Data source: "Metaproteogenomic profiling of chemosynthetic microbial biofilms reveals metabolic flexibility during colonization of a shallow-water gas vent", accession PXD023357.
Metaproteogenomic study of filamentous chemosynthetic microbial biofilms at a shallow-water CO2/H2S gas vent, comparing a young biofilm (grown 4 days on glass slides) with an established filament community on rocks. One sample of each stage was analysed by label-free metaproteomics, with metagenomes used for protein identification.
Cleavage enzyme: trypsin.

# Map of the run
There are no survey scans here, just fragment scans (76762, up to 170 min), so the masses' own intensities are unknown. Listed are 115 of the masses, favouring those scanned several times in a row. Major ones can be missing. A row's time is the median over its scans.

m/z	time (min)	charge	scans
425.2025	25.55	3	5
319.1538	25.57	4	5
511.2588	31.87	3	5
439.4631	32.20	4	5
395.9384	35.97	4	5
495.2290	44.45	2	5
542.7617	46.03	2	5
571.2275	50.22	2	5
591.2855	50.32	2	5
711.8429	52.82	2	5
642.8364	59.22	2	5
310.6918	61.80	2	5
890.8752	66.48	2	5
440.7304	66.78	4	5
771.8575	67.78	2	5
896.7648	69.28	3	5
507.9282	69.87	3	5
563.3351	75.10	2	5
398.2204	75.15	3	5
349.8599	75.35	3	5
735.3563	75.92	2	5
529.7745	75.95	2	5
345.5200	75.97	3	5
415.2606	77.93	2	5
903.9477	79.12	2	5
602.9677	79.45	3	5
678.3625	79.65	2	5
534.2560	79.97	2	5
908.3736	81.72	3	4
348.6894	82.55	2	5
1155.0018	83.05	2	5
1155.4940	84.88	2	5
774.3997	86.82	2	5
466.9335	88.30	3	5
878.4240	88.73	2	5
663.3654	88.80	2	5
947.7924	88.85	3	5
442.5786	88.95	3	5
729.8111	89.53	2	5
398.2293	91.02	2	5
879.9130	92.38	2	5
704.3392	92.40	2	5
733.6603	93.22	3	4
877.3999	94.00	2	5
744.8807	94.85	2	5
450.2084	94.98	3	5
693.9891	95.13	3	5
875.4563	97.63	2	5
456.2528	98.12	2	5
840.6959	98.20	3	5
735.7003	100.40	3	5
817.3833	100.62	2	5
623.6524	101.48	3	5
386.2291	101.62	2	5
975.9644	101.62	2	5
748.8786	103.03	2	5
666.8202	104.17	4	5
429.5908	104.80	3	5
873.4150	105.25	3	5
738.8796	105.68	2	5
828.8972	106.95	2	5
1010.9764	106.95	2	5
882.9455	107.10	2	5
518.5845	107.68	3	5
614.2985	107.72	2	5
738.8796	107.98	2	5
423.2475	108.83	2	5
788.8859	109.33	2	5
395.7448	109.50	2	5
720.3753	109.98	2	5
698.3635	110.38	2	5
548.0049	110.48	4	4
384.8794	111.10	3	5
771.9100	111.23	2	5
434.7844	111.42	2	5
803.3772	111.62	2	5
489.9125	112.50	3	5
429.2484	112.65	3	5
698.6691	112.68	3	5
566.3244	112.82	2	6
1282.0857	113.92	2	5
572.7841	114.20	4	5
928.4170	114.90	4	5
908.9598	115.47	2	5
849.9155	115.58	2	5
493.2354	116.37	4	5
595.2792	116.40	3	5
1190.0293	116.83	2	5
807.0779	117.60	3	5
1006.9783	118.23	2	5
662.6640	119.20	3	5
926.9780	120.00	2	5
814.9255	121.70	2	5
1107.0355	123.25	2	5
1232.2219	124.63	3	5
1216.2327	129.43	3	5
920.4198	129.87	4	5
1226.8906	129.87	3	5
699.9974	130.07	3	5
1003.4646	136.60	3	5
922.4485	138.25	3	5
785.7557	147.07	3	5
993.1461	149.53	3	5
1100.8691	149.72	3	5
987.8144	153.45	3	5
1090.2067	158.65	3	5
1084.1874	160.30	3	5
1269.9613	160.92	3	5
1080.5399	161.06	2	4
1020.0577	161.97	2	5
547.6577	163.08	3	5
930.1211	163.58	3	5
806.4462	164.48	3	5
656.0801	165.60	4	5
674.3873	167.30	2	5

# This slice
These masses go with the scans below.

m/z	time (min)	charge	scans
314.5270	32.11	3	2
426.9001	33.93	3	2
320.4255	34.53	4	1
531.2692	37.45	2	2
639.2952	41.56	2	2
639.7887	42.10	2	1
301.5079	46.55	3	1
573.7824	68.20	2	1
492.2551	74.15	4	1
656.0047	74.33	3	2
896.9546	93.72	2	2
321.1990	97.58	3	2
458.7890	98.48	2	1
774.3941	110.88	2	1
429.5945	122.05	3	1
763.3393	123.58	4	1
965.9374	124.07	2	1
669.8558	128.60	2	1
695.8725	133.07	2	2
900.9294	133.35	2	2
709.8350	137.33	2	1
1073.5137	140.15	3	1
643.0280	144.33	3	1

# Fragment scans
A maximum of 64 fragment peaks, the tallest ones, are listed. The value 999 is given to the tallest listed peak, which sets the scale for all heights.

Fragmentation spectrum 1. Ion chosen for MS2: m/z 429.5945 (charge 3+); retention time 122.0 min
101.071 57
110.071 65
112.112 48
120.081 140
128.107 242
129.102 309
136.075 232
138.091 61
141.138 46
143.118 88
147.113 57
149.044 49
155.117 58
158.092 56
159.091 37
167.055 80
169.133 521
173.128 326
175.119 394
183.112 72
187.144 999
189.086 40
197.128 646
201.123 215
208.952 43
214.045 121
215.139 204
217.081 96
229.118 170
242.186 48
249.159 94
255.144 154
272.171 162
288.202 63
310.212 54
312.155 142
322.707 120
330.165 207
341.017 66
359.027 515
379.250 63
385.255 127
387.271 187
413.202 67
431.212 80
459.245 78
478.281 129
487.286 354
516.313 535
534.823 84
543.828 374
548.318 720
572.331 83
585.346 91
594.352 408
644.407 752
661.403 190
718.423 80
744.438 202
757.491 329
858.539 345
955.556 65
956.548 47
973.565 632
Assigned peaks:
  175.119 y1 +R
  288.202 y2 +I
  387.271 y3 +V
  516.313 y4 +E
  644.407 y5 +K
  322.707 y5^2
  757.491 y6 +L
  379.250 y6^2
  858.539 y7 +T
  973.565 y8 +D
  487.286 y8^2
  543.828 y9^2 +L
  594.352 y10^2 +T
  201.123 b2 +VT
  158.092 y1-NH3
  955.556 y8-H2O
  956.548 y8-NH3
  478.281 y8-H2O^2
  534.823 y9-H2O^2
  585.346 y10-H2O^2
  183.112 b2-H2O
  548.318 b10-NH3^2
  173.128 a2
  187.144 int(TL-CO)
  189.086 int(DT-CO)
  197.128 int(TL-H2O)
  215.139 int(TL)
  217.081 int(DT)
  229.118 int(LD)
  242.186 int(LK)
  312.155 int(TLD-H2O)
  330.165 int(TLD)
  431.212 int(TLDT)
Ranked matches:
1. VTLDTLKEVIR (very strong)

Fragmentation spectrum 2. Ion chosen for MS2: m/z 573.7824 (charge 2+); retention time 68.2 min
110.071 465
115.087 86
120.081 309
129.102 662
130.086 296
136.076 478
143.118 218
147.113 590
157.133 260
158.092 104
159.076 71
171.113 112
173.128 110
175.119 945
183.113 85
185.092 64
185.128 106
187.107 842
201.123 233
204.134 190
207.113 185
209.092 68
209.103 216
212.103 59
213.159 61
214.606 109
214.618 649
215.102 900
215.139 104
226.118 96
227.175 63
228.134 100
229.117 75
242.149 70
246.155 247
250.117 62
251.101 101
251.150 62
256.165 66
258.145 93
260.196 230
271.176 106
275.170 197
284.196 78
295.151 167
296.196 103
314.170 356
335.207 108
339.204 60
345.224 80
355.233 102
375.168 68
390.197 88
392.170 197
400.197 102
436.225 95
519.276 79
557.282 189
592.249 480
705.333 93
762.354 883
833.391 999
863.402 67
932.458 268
Assigned peaks:
  175.119 y1 +R
  392.170 y3 +GC[+57.0215]
  592.249 y5 +AE
  705.333 y6 +I
  762.354 y7 +G
  833.391 y8 +A
  932.458 y9 +V
  215.102 b2 +DV
  314.170 b3 +V
  158.092 y1-NH3
  187.107 a2
  143.118 int(VA-CO)
  157.133 int(IA-CO)
  171.113 int(VA)
  185.128 int(IA)
  228.134 int(VAG)
  242.149 int(AGI)
Ranked matches:
1. DVVAGIAEGC[+57.0215]R (very strong)

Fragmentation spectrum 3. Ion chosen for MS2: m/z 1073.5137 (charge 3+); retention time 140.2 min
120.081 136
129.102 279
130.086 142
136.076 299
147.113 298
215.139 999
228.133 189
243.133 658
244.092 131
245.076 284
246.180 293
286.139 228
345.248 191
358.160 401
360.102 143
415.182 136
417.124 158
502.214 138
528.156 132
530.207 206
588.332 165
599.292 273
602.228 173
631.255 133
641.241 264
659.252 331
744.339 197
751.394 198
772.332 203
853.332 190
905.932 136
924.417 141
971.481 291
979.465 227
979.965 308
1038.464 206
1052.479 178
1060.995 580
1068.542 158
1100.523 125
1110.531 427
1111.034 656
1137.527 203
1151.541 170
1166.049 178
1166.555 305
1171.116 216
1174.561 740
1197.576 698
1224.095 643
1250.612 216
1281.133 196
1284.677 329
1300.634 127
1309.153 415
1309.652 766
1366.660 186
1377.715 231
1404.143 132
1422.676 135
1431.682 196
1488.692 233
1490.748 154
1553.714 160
Assigned peaks: none made
Ranked matches: no reliable match

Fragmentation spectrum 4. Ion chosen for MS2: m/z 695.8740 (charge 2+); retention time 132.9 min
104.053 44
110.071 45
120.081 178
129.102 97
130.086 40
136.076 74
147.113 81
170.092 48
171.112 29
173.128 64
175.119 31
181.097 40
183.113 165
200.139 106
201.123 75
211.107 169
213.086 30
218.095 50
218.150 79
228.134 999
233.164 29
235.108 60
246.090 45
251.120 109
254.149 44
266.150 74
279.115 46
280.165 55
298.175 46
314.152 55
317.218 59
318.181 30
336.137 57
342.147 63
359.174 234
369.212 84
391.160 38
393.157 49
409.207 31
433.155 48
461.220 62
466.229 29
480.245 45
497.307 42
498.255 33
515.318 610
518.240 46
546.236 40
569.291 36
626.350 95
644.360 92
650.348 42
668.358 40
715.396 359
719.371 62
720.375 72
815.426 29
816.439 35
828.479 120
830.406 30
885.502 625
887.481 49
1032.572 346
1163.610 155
Assigned peaks:
  147.113 y1 +K
  218.150 y2 +A
  317.218 y3 +V
  515.318 y5 +PT
  644.360 y6 +E
  715.396 y7 +A
  828.479 y8 +L
  885.502 y9 +G
  1032.572 y10 +F
  1163.610 y11 +M
  228.134 b2 +LN
  359.174 b3 +M
  129.102 y1-H2O
  130.086 y1-NH3
  201.123 y2-NH3
  497.307 y5-H2O
  626.350 y6-H2O
  211.107 b2-NH3
  342.147 b3-NH3
  546.236 b5-NH3
  200.139 a2
  171.112 int(GL)
  218.095 int(NM-CO)
  246.090 int(NM)
  251.120 int(MF-CO)
  279.115 int(MF)
  280.165 int(PTV-H2O)
  298.175 int(PTV)
  318.181 int(FGL)
  336.137 int(MFG)
  369.212 int(PTVA)
  393.157 int(NMF)
  104.053 imm. M
  120.081 imm. F
Ranked matches:
1. LNMFGLAEPTVAK (very strong)

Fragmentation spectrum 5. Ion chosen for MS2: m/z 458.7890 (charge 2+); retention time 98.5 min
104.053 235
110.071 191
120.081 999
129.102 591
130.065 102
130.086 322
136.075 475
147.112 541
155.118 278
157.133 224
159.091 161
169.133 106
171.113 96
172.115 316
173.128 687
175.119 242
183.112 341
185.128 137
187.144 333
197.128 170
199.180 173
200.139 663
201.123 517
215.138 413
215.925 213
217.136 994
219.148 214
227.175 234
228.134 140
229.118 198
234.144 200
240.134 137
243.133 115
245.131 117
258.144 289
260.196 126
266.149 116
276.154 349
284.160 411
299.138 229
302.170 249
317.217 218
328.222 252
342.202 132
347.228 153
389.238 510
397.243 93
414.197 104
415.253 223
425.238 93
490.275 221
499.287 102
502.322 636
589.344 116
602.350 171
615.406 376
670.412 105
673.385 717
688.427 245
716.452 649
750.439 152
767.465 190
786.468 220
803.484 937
Assigned peaks:
  147.112 y1 +K
  260.196 y2 +I
  389.238 y3 +E
  502.322 y4 +L
  615.406 y5 +L
  716.452 y6 +T
  803.484 y7 +S
  201.123 b2 +LS
  302.170 b3 +T
  415.253 b4 +L
  129.102 y1-H2O
  130.086 y1-NH3
  183.112 b2-H2O
  284.160 b3-H2O
  397.243 b4-H2O
  173.128 a2
  328.222 int(TLL)
Ranked matches:
1. LSTLLEIK (weak)
2. ISTLLEIK (weak)
The I/L forms fit the peaks equally well.

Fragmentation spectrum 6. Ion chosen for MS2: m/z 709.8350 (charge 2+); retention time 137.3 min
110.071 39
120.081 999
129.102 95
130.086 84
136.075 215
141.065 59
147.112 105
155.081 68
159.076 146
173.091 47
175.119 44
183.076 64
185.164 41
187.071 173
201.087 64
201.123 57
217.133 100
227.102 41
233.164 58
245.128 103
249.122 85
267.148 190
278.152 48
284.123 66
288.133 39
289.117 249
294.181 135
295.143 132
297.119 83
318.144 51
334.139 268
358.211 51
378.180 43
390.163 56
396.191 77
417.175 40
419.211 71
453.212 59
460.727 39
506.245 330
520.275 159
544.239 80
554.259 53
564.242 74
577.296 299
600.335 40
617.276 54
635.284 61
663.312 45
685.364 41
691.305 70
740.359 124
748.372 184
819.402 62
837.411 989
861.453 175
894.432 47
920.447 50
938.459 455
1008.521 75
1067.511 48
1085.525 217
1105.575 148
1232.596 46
Assigned peaks: none made
Ranked matches: unassigned

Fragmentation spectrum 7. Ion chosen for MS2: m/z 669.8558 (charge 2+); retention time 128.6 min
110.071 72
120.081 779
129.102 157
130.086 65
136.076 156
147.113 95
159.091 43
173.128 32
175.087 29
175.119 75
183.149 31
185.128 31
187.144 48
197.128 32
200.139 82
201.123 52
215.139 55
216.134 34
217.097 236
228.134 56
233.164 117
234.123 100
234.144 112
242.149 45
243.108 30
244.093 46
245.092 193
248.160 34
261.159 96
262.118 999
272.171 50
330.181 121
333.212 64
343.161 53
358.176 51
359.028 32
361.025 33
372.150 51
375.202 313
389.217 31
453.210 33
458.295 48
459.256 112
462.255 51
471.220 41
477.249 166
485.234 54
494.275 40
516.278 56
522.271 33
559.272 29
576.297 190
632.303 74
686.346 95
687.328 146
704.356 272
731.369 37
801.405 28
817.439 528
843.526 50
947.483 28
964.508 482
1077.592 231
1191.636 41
Assigned peaks:
  147.113 y1 +K
  234.144 y2 +S
  333.212 y3 +V
  462.255 y4 +E
  576.297 y5 +N
  704.356 y6 +Q
  817.439 y7 +I
  964.508 y8 +F
  1077.592 y9 +L
  1191.636 y10 +N
  262.118 b2 +FN
  375.202 b3 +L
  522.271 b4 +F
  129.102 y1-H2O
  130.086 y1-NH3
  216.134 y2-H2O
  559.272 y5-NH3
  686.346 y6-H2O
  687.328 y6-NH3
  947.483 y8-NH3
  245.092 b2-NH3
  358.176 b3-NH3
  234.123 a2
  494.275 a4
  200.139 int(NL-CO)
  228.134 int(NL)
  233.164 int(LF-CO)
  242.149 int(IQ)
  243.108 int(QN)
  244.093 int(NE)
  261.159 int(LF)
  343.161 int(NEV)
  372.150 int(QNE)
  389.217 int(FIQ)
  471.220 int(QNEV)
  485.234 int(IQNE)
  120.081 imm. F
Ranked matches:
1. FNLFIQNEVSK (very strong)

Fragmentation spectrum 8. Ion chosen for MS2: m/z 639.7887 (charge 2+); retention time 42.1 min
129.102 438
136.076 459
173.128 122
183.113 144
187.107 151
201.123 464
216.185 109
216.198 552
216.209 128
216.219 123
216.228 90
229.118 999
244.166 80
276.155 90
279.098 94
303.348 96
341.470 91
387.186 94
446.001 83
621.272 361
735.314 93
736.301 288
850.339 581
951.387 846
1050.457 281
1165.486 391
Assigned peaks:
  276.155 y2 +EK
  621.272 y5 +TDE
  736.301 y6 +N[+0.9840]
  850.339 y7 +N
  951.387 y8 +T
  1050.457 y9 +V
  1165.486 y10 +D
  229.118 b2 +ID
  129.102 y1-H2O
  387.186 y3-H2O
  201.123 a2
Ranked matches:
1. IDVTNN[+0.9840]TDEEK (strong)
2. IDVTN[+0.9840]NTDEEK (very weak)
The site of the modification is ambiguous.

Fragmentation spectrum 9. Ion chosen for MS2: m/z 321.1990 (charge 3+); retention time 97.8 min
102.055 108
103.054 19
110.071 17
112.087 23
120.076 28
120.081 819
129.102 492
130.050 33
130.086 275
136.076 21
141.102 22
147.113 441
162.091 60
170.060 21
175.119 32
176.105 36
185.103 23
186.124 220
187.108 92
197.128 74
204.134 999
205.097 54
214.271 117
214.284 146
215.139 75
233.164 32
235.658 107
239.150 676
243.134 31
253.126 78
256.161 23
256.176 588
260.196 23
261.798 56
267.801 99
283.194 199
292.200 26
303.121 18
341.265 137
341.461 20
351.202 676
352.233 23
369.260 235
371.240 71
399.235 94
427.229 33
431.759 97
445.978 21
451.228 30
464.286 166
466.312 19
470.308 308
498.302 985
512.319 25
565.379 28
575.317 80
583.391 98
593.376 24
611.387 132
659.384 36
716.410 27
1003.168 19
Assigned peaks:
  147.113 y1 +K
  204.134 y2 +G
  351.202 y3 +F
  176.105 y3^2
  464.286 y4 +L
  431.759 y7^2 +RIE
  256.176 b2 +VR
  369.260 b3 +I
  498.302 b4 +E
  611.387 b5 +L
  129.102 y1-H2O
  130.086 y1-NH3
  186.124 y2-H2O
  187.108 y2-NH3
  575.317 y5-H2O
  239.150 b2-NH3
  120.081 b2-NH3^2
  352.233 b3-NH3
  593.376 b5-H2O
  399.235 b7-H2O^2
  341.265 a3
  470.308 a4
  583.391 a5
  205.097 int(FG)
  215.139 int(IE-CO)
  243.134 int(IE)
  512.319 int(RIEL)
  102.055 imm. E
  112.087 imm. R-NH3
Ranked matches:
1. VRIELFGK (very strong)

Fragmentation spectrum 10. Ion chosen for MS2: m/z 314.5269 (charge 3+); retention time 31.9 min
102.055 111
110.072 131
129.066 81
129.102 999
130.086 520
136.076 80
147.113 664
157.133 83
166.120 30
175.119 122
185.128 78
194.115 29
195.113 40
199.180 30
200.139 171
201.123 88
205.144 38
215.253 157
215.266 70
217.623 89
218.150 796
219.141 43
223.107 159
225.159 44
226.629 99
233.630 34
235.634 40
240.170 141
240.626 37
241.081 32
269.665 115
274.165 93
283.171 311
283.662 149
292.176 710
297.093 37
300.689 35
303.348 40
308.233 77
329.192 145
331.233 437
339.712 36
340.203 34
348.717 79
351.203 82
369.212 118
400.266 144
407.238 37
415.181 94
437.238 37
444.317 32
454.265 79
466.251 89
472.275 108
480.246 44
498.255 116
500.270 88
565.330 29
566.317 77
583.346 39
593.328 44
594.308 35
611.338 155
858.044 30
Assigned peaks:
  147.113 y1 +K
  218.150 y2 +A
  331.233 y3 +L
  166.120 y3^2
  444.317 y4 +I
  369.212 b3 +[+26.0157]-DVK
  498.255 b4 +E
  611.338 b5 +I
  129.102 y1-H2O
  130.086 y1-NH3
  200.139 y2-H2O
  201.123 y2-NH3
  223.107 b2-H2O
  351.203 b3-H2O
  480.246 b4-H2O
  240.626 b4-H2O^2
  593.328 b5-H2O
  594.308 b5-NH3
  583.346 a5
  102.055 imm. E
Ranked matches:
1. [+26.0157]-DVKEILAK (moderate)

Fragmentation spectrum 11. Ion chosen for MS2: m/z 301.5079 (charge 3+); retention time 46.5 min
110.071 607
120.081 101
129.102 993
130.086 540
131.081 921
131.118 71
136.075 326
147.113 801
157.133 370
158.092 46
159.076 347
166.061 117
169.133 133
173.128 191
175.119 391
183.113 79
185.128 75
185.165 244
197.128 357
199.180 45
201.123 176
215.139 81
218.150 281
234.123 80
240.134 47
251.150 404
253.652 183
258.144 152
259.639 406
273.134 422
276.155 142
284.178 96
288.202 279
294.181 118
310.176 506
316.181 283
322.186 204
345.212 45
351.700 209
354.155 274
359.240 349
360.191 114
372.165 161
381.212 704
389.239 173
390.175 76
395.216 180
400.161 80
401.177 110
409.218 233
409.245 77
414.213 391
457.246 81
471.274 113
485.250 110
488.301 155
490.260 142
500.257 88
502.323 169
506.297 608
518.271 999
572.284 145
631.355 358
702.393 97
Assigned peaks:
  147.113 y1 +K
  218.150 y2 +A
  381.212 y3 +Y
  518.271 y4 +H
  259.639 y4^2
  631.355 y5 +L
  316.181 y5^2
  702.393 y6 +A
  351.700 y6^2
  395.216 y7^2 +S
  201.123 b2 +LS
  129.102 y1-H2O
  130.086 y1-NH3
  500.257 y4-H2O
  183.113 b2-H2O
  173.128 a2
  322.186 int(ALH)
  372.165 int(HYA)
  409.218 int(SALH)
  414.213 int(LHY)
  485.250 int(ALHY)
  110.071 imm. H
  136.075 imm. Y
Ranked matches:
1. LSALHYAK (very strong)

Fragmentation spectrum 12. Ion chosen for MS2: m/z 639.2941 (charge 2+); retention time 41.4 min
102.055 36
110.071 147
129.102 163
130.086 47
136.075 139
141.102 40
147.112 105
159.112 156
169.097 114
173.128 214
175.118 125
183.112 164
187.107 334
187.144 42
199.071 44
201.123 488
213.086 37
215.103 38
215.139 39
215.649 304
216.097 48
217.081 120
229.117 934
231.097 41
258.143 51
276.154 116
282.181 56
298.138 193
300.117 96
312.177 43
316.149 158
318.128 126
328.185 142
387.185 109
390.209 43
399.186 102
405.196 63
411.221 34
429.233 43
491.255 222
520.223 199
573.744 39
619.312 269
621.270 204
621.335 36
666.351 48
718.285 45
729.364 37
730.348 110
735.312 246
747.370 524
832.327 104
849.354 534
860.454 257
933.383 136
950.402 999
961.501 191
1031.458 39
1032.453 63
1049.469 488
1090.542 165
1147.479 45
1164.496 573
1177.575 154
Relative to scan 8, the neutral mass is about 0.99 Da lighter. Recurring here: that scan's b2, y2 and y5. Moved by the same mass: scan 8's y6 to 735.312, y7 to 849.354, y8 to 950.402, y9 to 1049.469, y10 to 1164.496.
Assigned peaks:
  147.112 y1 +K
  276.154 y2 +E
  405.196 y3 +E
  520.223 y4 +D
  621.270 y5 +T
  735.312 y6 +N
  849.354 y7 +N
  950.402 y8 +T
  1049.469 y9 +V
  1164.496 y10 +D
  229.117 b2 +ID
  328.185 b3 +V
  429.233 b4 +T
  129.102 y1-H2O
  130.086 y1-NH3
  258.143 y2-H2O
  387.185 y3-H2O
  718.285 y6-NH3
  832.327 y7-NH3
  933.383 y8-NH3
  1031.458 y9-H2O
  1147.479 y10-NH3
  573.744 y10-H2O^2
  411.221 b4-H2O
  201.123 a2
  187.107 int(DV-CO)
  199.071 int(TD-H2O)
  215.103 int(DV)
  216.097 int(TN)
  217.081 int(TD)
  298.138 int(DVT-H2O)
  316.149 int(DVT)
  102.055 imm. E
Ranked matches:
1. IDVTNNTDEEK (very strong)

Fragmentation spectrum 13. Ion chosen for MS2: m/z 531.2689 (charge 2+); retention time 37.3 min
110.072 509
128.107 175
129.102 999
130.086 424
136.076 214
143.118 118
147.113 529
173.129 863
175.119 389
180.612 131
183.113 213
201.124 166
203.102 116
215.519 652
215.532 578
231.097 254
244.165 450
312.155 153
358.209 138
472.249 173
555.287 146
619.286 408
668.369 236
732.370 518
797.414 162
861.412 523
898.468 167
Assigned peaks:
  147.113 y1 +K
  244.165 y2 +P
  358.209 y3 +N
  472.249 y4 +N
  619.286 y5 +M[+15.9949]
  732.370 y6 +L
  861.412 y7 +E
  201.124 b2 +VT
  129.102 y1-H2O
  130.086 y1-NH3
  555.287 y5-CH4SO
  668.369 y6-CH4SO
  797.414 y7-CH4SO
  898.468 y8-CH4SO
  183.113 b2-H2O
  312.155 b3-H2O
  173.129 a2
  203.102 int(TE-CO)
  231.097 int(TE)
Ranked matches:
1. VTELM[+15.9949]NNPK (very strong)

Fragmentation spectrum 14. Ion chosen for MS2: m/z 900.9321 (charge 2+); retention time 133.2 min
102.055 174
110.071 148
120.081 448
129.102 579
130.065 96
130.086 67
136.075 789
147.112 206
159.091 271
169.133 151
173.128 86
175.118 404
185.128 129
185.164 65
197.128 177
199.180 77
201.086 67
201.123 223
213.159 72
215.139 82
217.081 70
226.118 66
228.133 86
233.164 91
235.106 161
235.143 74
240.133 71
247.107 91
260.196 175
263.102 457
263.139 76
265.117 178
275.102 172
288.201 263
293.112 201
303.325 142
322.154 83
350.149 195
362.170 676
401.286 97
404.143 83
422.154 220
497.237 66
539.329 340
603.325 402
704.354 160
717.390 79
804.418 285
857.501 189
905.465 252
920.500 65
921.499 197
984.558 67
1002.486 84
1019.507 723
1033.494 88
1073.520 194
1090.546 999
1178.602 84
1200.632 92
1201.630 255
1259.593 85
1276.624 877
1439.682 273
Assigned peaks:
  175.118 y1 +R
  288.201 y2 +I
  401.286 y3 +I
  717.390 y6 +SND
  804.418 y7 +S
  905.465 y8 +T
  1019.507 y9 +N
  1090.546 y10 +A
  1276.624 y11 +W
  1439.682 y12 +Y
  263.102 b2 +FD
  362.170 b3 +V
  1002.486 y9-NH3
  1073.520 y10-NH3
  1259.593 y11-NH3
  235.106 a2
  235.143 int(VY-CO)
  263.139 int(VY)
  322.154 int(YW-CO)
  350.149 int(YW)
  404.143 int(SSND)
  120.081 imm. F
  136.075 imm. Y
  159.091 imm. W
Ranked matches:
1. FDVYWANTSSNDIIR (very strong)

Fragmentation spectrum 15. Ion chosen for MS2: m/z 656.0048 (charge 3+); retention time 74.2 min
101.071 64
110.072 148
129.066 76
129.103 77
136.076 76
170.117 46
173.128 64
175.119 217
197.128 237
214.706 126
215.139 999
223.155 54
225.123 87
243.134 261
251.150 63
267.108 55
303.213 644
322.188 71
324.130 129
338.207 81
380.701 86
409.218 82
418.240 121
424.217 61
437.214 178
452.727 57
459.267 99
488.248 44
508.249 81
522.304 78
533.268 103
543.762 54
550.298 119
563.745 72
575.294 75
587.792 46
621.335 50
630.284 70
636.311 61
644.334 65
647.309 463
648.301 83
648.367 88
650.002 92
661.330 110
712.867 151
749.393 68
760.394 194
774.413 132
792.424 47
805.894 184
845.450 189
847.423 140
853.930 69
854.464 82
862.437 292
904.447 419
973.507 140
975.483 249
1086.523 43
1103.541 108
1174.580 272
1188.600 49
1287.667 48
Assigned peaks:
  175.119 y1 +R
  303.213 y2 +K
  418.240 y3 +D
  533.268 y4 +D
  647.309 y5 +N
  760.394 y6 +L
  380.701 y6^2
  847.423 y7 +S
  424.217 y7^2
  904.447 y8 +G
  452.727 y8^2
  975.483 y9 +A
  488.248 y9^2
  1103.541 y10 +Q
  1174.580 y11 +A
  587.792 y11^2
  1287.667 y12 +I
  644.334 y12^2
  712.867 y13^2 +H
  805.894 y15^2 +GE
  862.437 y16^2 +L
  575.294 y16^3
  243.134 b2 +EL
  792.424 b7
  630.284 y5-NH3
  1086.523 y10-NH3
  543.762 y10-NH3^2
  853.930 y16-NH3^2
  225.123 b2-H2O
  338.207 b3-H2O
  661.330 b6-H2O
  774.413 b7-H2O
  845.450 b8-H2O
  973.507 b9-H2O
  1188.600 b12-H2O
  215.139 a2
  650.002 precursor-H2O^3
  129.066 int(AG)
  223.155 int(HI-CO)
  251.150 int(HI)
  267.108 int(EH)
  322.188 int(HIA)
  324.130 int(GEH)
  437.214 int(LGEH)
  101.071 imm. Q
  110.072 imm. H
Ranked matches:
1. ELLGEHIAQAGSLNDDKR (very strong)

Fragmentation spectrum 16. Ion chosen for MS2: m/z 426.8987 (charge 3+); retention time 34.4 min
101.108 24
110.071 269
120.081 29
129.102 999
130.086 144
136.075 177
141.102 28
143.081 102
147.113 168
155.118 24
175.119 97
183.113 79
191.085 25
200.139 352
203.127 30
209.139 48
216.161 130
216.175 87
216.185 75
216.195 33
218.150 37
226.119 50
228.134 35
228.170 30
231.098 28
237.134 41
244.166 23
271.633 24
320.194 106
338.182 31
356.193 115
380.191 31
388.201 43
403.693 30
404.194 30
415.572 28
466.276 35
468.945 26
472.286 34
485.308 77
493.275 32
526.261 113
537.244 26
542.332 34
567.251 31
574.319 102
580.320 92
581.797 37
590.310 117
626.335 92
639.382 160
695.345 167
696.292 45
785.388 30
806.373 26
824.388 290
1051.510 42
Assigned peaks:
  147.113 y1 +K
  466.276 y3 +YR
  580.320 y4 +N
  695.345 y5 +D
  824.388 y6 +E
  1051.510 y8 +NI
  526.261 y8^2
  590.310 y9^2 +K
  228.170 b2 +VK
  129.102 y1-H2O
  130.086 y1-NH3
  806.373 y6-H2O
  403.693 y6-H2O^2
  581.797 y9-NH3^2
  101.108 imm. K
  136.075 imm. Y
  404.194 y6-H2O^2+i
Ranked matches:
1. VKNIEDNYRK (very strong)

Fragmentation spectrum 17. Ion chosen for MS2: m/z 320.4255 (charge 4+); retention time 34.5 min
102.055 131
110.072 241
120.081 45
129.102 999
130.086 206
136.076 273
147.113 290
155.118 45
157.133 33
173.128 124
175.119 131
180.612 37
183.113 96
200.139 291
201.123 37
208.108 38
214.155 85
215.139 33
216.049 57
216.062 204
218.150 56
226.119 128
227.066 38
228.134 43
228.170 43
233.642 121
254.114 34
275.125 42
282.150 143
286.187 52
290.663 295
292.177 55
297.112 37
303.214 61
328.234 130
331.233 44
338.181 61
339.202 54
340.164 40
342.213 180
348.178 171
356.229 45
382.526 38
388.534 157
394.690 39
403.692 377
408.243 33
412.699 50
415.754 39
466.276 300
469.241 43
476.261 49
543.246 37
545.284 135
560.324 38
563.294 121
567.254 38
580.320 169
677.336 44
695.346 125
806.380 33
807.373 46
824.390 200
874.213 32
The same neutral mass as scan 16, in a different charge state and at about the same time. The peaks in common include scan 16's b2, y1, y3, y4, y5 and y6.
Assigned peaks:
  147.113 y1 +K
  303.214 y2 +R
  466.276 y3 +Y
  233.642 y3^2
  580.320 y4 +N
  290.663 y4^2
  695.346 y5 +D
  348.178 y5^2
  824.390 y6 +E
  412.699 y6^2
  469.241 y7^2 +I
  228.170 b2 +VK
  342.213 b3 +N
  129.102 y1-H2O
  130.086 y1-NH3
  286.187 y2-NH3
  563.294 y4-NH3
  282.150 y4-NH3^2
  677.336 y5-H2O
  806.380 y6-H2O
  403.692 y6-H2O^2
  200.139 int(NI-CO)
  228.134 int(NI)
  356.229 int(KNI)
  102.055 imm. E
  136.076 imm. Y
Ranked matches:
1. VKNIEDNYRK (very strong)

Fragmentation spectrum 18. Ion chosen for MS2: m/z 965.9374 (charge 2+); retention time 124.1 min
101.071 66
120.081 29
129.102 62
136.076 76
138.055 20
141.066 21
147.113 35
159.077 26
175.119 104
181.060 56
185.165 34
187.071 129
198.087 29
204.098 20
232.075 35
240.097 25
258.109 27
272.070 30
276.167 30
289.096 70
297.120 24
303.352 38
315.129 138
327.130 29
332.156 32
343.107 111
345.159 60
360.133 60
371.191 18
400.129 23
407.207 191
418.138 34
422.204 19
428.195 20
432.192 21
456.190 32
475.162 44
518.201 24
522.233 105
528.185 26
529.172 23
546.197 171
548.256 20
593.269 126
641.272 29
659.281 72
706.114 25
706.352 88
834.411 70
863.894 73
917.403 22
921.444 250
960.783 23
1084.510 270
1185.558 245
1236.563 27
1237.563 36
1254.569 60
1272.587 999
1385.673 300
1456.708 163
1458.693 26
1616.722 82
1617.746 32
Assigned peaks:
  175.119 y1 +R
  276.167 y2 +T
  407.207 y3 +M
  522.233 y4 +D
  593.269 y5 +A
  706.352 y6 +L
  834.411 y7 +Q
  921.444 y8 +S
  1084.510 y9 +Y
  1185.558 y10 +T
  1272.587 y11 +S
  1385.673 y12 +I
  1456.708 y13 +A
  187.071 b2 +GE
  315.129 b3 +Q
  475.162 b4 +C[+57.0215]
  546.197 b5 +A
  659.281 b6 +I
  1254.569 y11-H2O
  863.894 y15-H2O^2
  297.120 b3-H2O
  528.185 b5-H2O
  529.172 b5-NH3
  641.272 b6-H2O
  159.077 a2
  518.201 a5
  232.075 int(C[+57.0215]A)
  240.097 int(EQ-H2O)
  258.109 int(EQ)
  289.096 int(QC[+57.0215])
  345.159 int(C[+57.0215]AI)
  360.133 int(QC[+57.0215]A)
  400.129 int(EQC[+57.0215]-H2O)
  418.138 int(EQC[+57.0215])
  432.192 int(C[+57.0215]AIS)
  101.071 imm. Q
  136.076 imm. Y
Ranked matches:
1. GEQC[+57.0215]AISTYSQLADMTR (very strong)

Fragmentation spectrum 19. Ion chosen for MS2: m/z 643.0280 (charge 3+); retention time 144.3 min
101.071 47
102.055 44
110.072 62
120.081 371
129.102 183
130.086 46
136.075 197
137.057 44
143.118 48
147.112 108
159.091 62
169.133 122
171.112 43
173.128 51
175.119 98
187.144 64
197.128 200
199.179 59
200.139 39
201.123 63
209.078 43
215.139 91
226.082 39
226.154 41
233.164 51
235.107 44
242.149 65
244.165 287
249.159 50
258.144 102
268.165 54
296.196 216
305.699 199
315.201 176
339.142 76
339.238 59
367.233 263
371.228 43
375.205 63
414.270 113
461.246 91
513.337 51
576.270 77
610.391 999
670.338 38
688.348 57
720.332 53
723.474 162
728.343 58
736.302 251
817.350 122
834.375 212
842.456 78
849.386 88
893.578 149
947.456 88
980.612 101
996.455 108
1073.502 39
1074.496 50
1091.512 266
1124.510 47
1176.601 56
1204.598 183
Assigned peaks:
  147.112 y1 +K
  244.165 y2 +P
  315.201 y3 +A
  414.270 y4 +V
  513.337 y5 +V
  610.391 y6 +P
  305.699 y6^2
  723.474 y7 +I
  893.578 y9 +GL
  980.612 y10 +S
  720.332 b5
  834.375 b6 +N
  947.456 b7 +L
  1091.512 b9 +SG
  1204.598 b10 +L
  842.456 b15^2
  129.102 y1-H2O
  130.086 y1-NH3
  226.154 y2-H2O
  817.350 b6-NH3
  1073.502 b9-H2O
  1176.601 a10
  143.118 int(GL-CO)
  169.133 int(PV-CO)
  171.112 int(GL)
  173.128 int(LS-CO)
  197.128 int(PV)
  201.123 int(LS)
  258.144 int(LSG)
  268.165 int(VAP)
  296.196 int(PVV)
  367.233 int(PVVA)
  371.228 int(LSGL)
  102.055 imm. E
  120.081 imm. F
  159.091 imm. W
  1074.496 b9-H2O+i
Ranked matches:
1. KWFEENLSGLIPVVAPK (very strong)

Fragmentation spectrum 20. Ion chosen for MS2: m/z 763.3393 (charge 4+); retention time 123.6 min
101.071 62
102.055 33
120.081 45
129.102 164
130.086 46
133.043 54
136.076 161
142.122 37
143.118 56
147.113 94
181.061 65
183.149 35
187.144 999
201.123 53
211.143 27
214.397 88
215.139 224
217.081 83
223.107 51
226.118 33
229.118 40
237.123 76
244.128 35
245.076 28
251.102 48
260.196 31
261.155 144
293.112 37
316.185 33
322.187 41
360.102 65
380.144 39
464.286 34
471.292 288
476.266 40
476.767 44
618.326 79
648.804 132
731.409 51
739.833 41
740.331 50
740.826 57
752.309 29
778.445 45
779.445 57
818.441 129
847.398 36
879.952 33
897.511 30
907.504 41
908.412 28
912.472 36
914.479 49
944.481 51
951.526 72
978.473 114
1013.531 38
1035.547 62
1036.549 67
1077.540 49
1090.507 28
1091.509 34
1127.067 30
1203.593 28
Assigned peaks: none made
Ranked matches: none found

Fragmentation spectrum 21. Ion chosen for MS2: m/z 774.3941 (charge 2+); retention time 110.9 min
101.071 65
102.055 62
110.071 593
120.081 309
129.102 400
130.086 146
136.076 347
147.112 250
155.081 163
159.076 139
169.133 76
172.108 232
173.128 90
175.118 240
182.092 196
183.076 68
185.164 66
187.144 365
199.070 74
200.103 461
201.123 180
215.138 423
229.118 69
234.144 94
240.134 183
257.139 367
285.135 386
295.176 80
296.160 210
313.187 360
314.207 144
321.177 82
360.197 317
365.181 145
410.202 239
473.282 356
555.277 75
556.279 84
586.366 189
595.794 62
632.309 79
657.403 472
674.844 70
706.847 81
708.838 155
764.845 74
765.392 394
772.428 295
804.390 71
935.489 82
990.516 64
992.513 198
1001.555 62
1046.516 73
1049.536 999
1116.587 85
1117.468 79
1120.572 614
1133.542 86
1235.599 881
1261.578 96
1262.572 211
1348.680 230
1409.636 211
Assigned peaks:
  175.118 y1 +R
  360.197 y4 +GGA
  473.282 y5 +I
  586.366 y6 +I
  657.403 y7 +A
  772.428 y8 +D
  935.489 y9 +Y
  992.513 y10 +G
  1049.536 y11 +G
  1120.572 y12 +A
  1235.599 y13 +N[+0.9840]
  1348.680 y14 +L
  674.844 y14^2
  200.103 b2 +QA
  313.187 b3 +L
  182.092 b2-H2O
  183.076 b2-NH3
  295.176 b3-H2O
  296.160 b3-NH3
  410.202 b4-H2O
  101.071 a1
  172.108 a2
  765.392 precursor-H2O^2
  201.123 int(LN[+0.9840]-CO)
  229.118 int(LN[+0.9840])
  136.076 imm. Y
Ranked matches:
1. QALN[+0.9840]AGGYDAIIGGAR (very strong)

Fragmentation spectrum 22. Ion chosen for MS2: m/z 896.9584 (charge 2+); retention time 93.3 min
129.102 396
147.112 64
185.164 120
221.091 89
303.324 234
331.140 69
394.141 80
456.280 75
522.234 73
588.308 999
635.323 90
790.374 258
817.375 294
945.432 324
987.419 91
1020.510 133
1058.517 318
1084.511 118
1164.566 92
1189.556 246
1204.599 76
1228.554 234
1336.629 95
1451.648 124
Assigned peaks:
  588.308 y6
  817.375 y9 +GGD
  945.432 y10 +Q
  1058.517 y11 +I
  1189.556 y12 +M
  1336.629 y13 +F
  1451.648 y14 +D
  790.374 y15^2 +K
  456.280 b4
  1204.599 b11
  185.164 a2
  394.141 int(DFM)
  522.234 int(KDFM)
Ranked matches:
1. VIKDFMIQGGDPTGTGR picked at isotope +1 (very strong)

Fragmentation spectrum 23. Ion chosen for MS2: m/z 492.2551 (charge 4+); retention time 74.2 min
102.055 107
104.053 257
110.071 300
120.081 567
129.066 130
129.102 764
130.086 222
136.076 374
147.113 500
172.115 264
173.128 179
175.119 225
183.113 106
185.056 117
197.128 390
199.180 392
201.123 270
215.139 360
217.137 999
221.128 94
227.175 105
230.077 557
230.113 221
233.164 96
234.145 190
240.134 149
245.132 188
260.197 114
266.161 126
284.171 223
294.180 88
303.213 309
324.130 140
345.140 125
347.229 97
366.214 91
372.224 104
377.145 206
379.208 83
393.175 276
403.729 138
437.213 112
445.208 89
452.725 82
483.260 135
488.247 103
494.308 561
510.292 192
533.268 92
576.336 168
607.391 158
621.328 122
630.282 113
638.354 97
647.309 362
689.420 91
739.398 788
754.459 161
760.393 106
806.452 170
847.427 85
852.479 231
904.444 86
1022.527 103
The same neutral mass as scan 15, at another charge and at about the same time. The peaks in common include scan 15's y2, y4, y5, y6, y7, y8, y8^2 and y9^2.
Assigned peaks:
  175.119 y1 +R
  303.213 y2 +K
  533.268 y4 +DD
  647.309 y5 +N
  760.393 y6 +L
  847.427 y7 +S
  904.444 y8 +G
  452.725 y8^2
  488.247 y9^2 +A
  630.282 y5-NH3
  102.055 a1
  215.139 a2
  110.071 imm. H
Ranked matches:
1. ELLGEHIAQAGSLNDDKR (strong)

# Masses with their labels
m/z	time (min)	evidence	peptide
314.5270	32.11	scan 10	[+26.0157]-DVKEILAK (uncertain)
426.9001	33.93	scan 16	VKNIEDNYRK
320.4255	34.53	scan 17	VKNIEDNYRK
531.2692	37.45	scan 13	VTELM[+15.9949]NNPK
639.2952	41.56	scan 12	IDVTNNTDEEK
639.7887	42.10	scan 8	IDVTNN[+0.9840]TDEEK (site uncertain)
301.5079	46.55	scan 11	LSALHYAK
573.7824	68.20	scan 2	DVVAGIAEGC[+57.0215]R
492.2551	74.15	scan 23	ELLGEHIAQAGSLNDDKR
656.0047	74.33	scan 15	ELLGEHIAQAGSLNDDKR
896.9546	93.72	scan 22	VIKDFMIQGGDPTGTGR picked at isotope +1
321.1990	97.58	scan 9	VRIELFGK
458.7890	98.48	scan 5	LSTLLEIK (I or L uncertain)
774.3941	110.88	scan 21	QALN[+0.9840]AGGYDAIIGGAR
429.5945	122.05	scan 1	VTLDTLKEVIR
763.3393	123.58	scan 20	unknown
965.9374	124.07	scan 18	GEQC[+57.0215]AISTYSQLADMTR
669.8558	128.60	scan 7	FNLFIQNEVSK
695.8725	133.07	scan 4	LNMFGLAEPTVAK
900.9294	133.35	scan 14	FDVYWANTSSNDIIR
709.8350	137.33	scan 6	unknown
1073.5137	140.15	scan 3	unknown
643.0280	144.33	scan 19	KWFEENLSGLIPVVAPK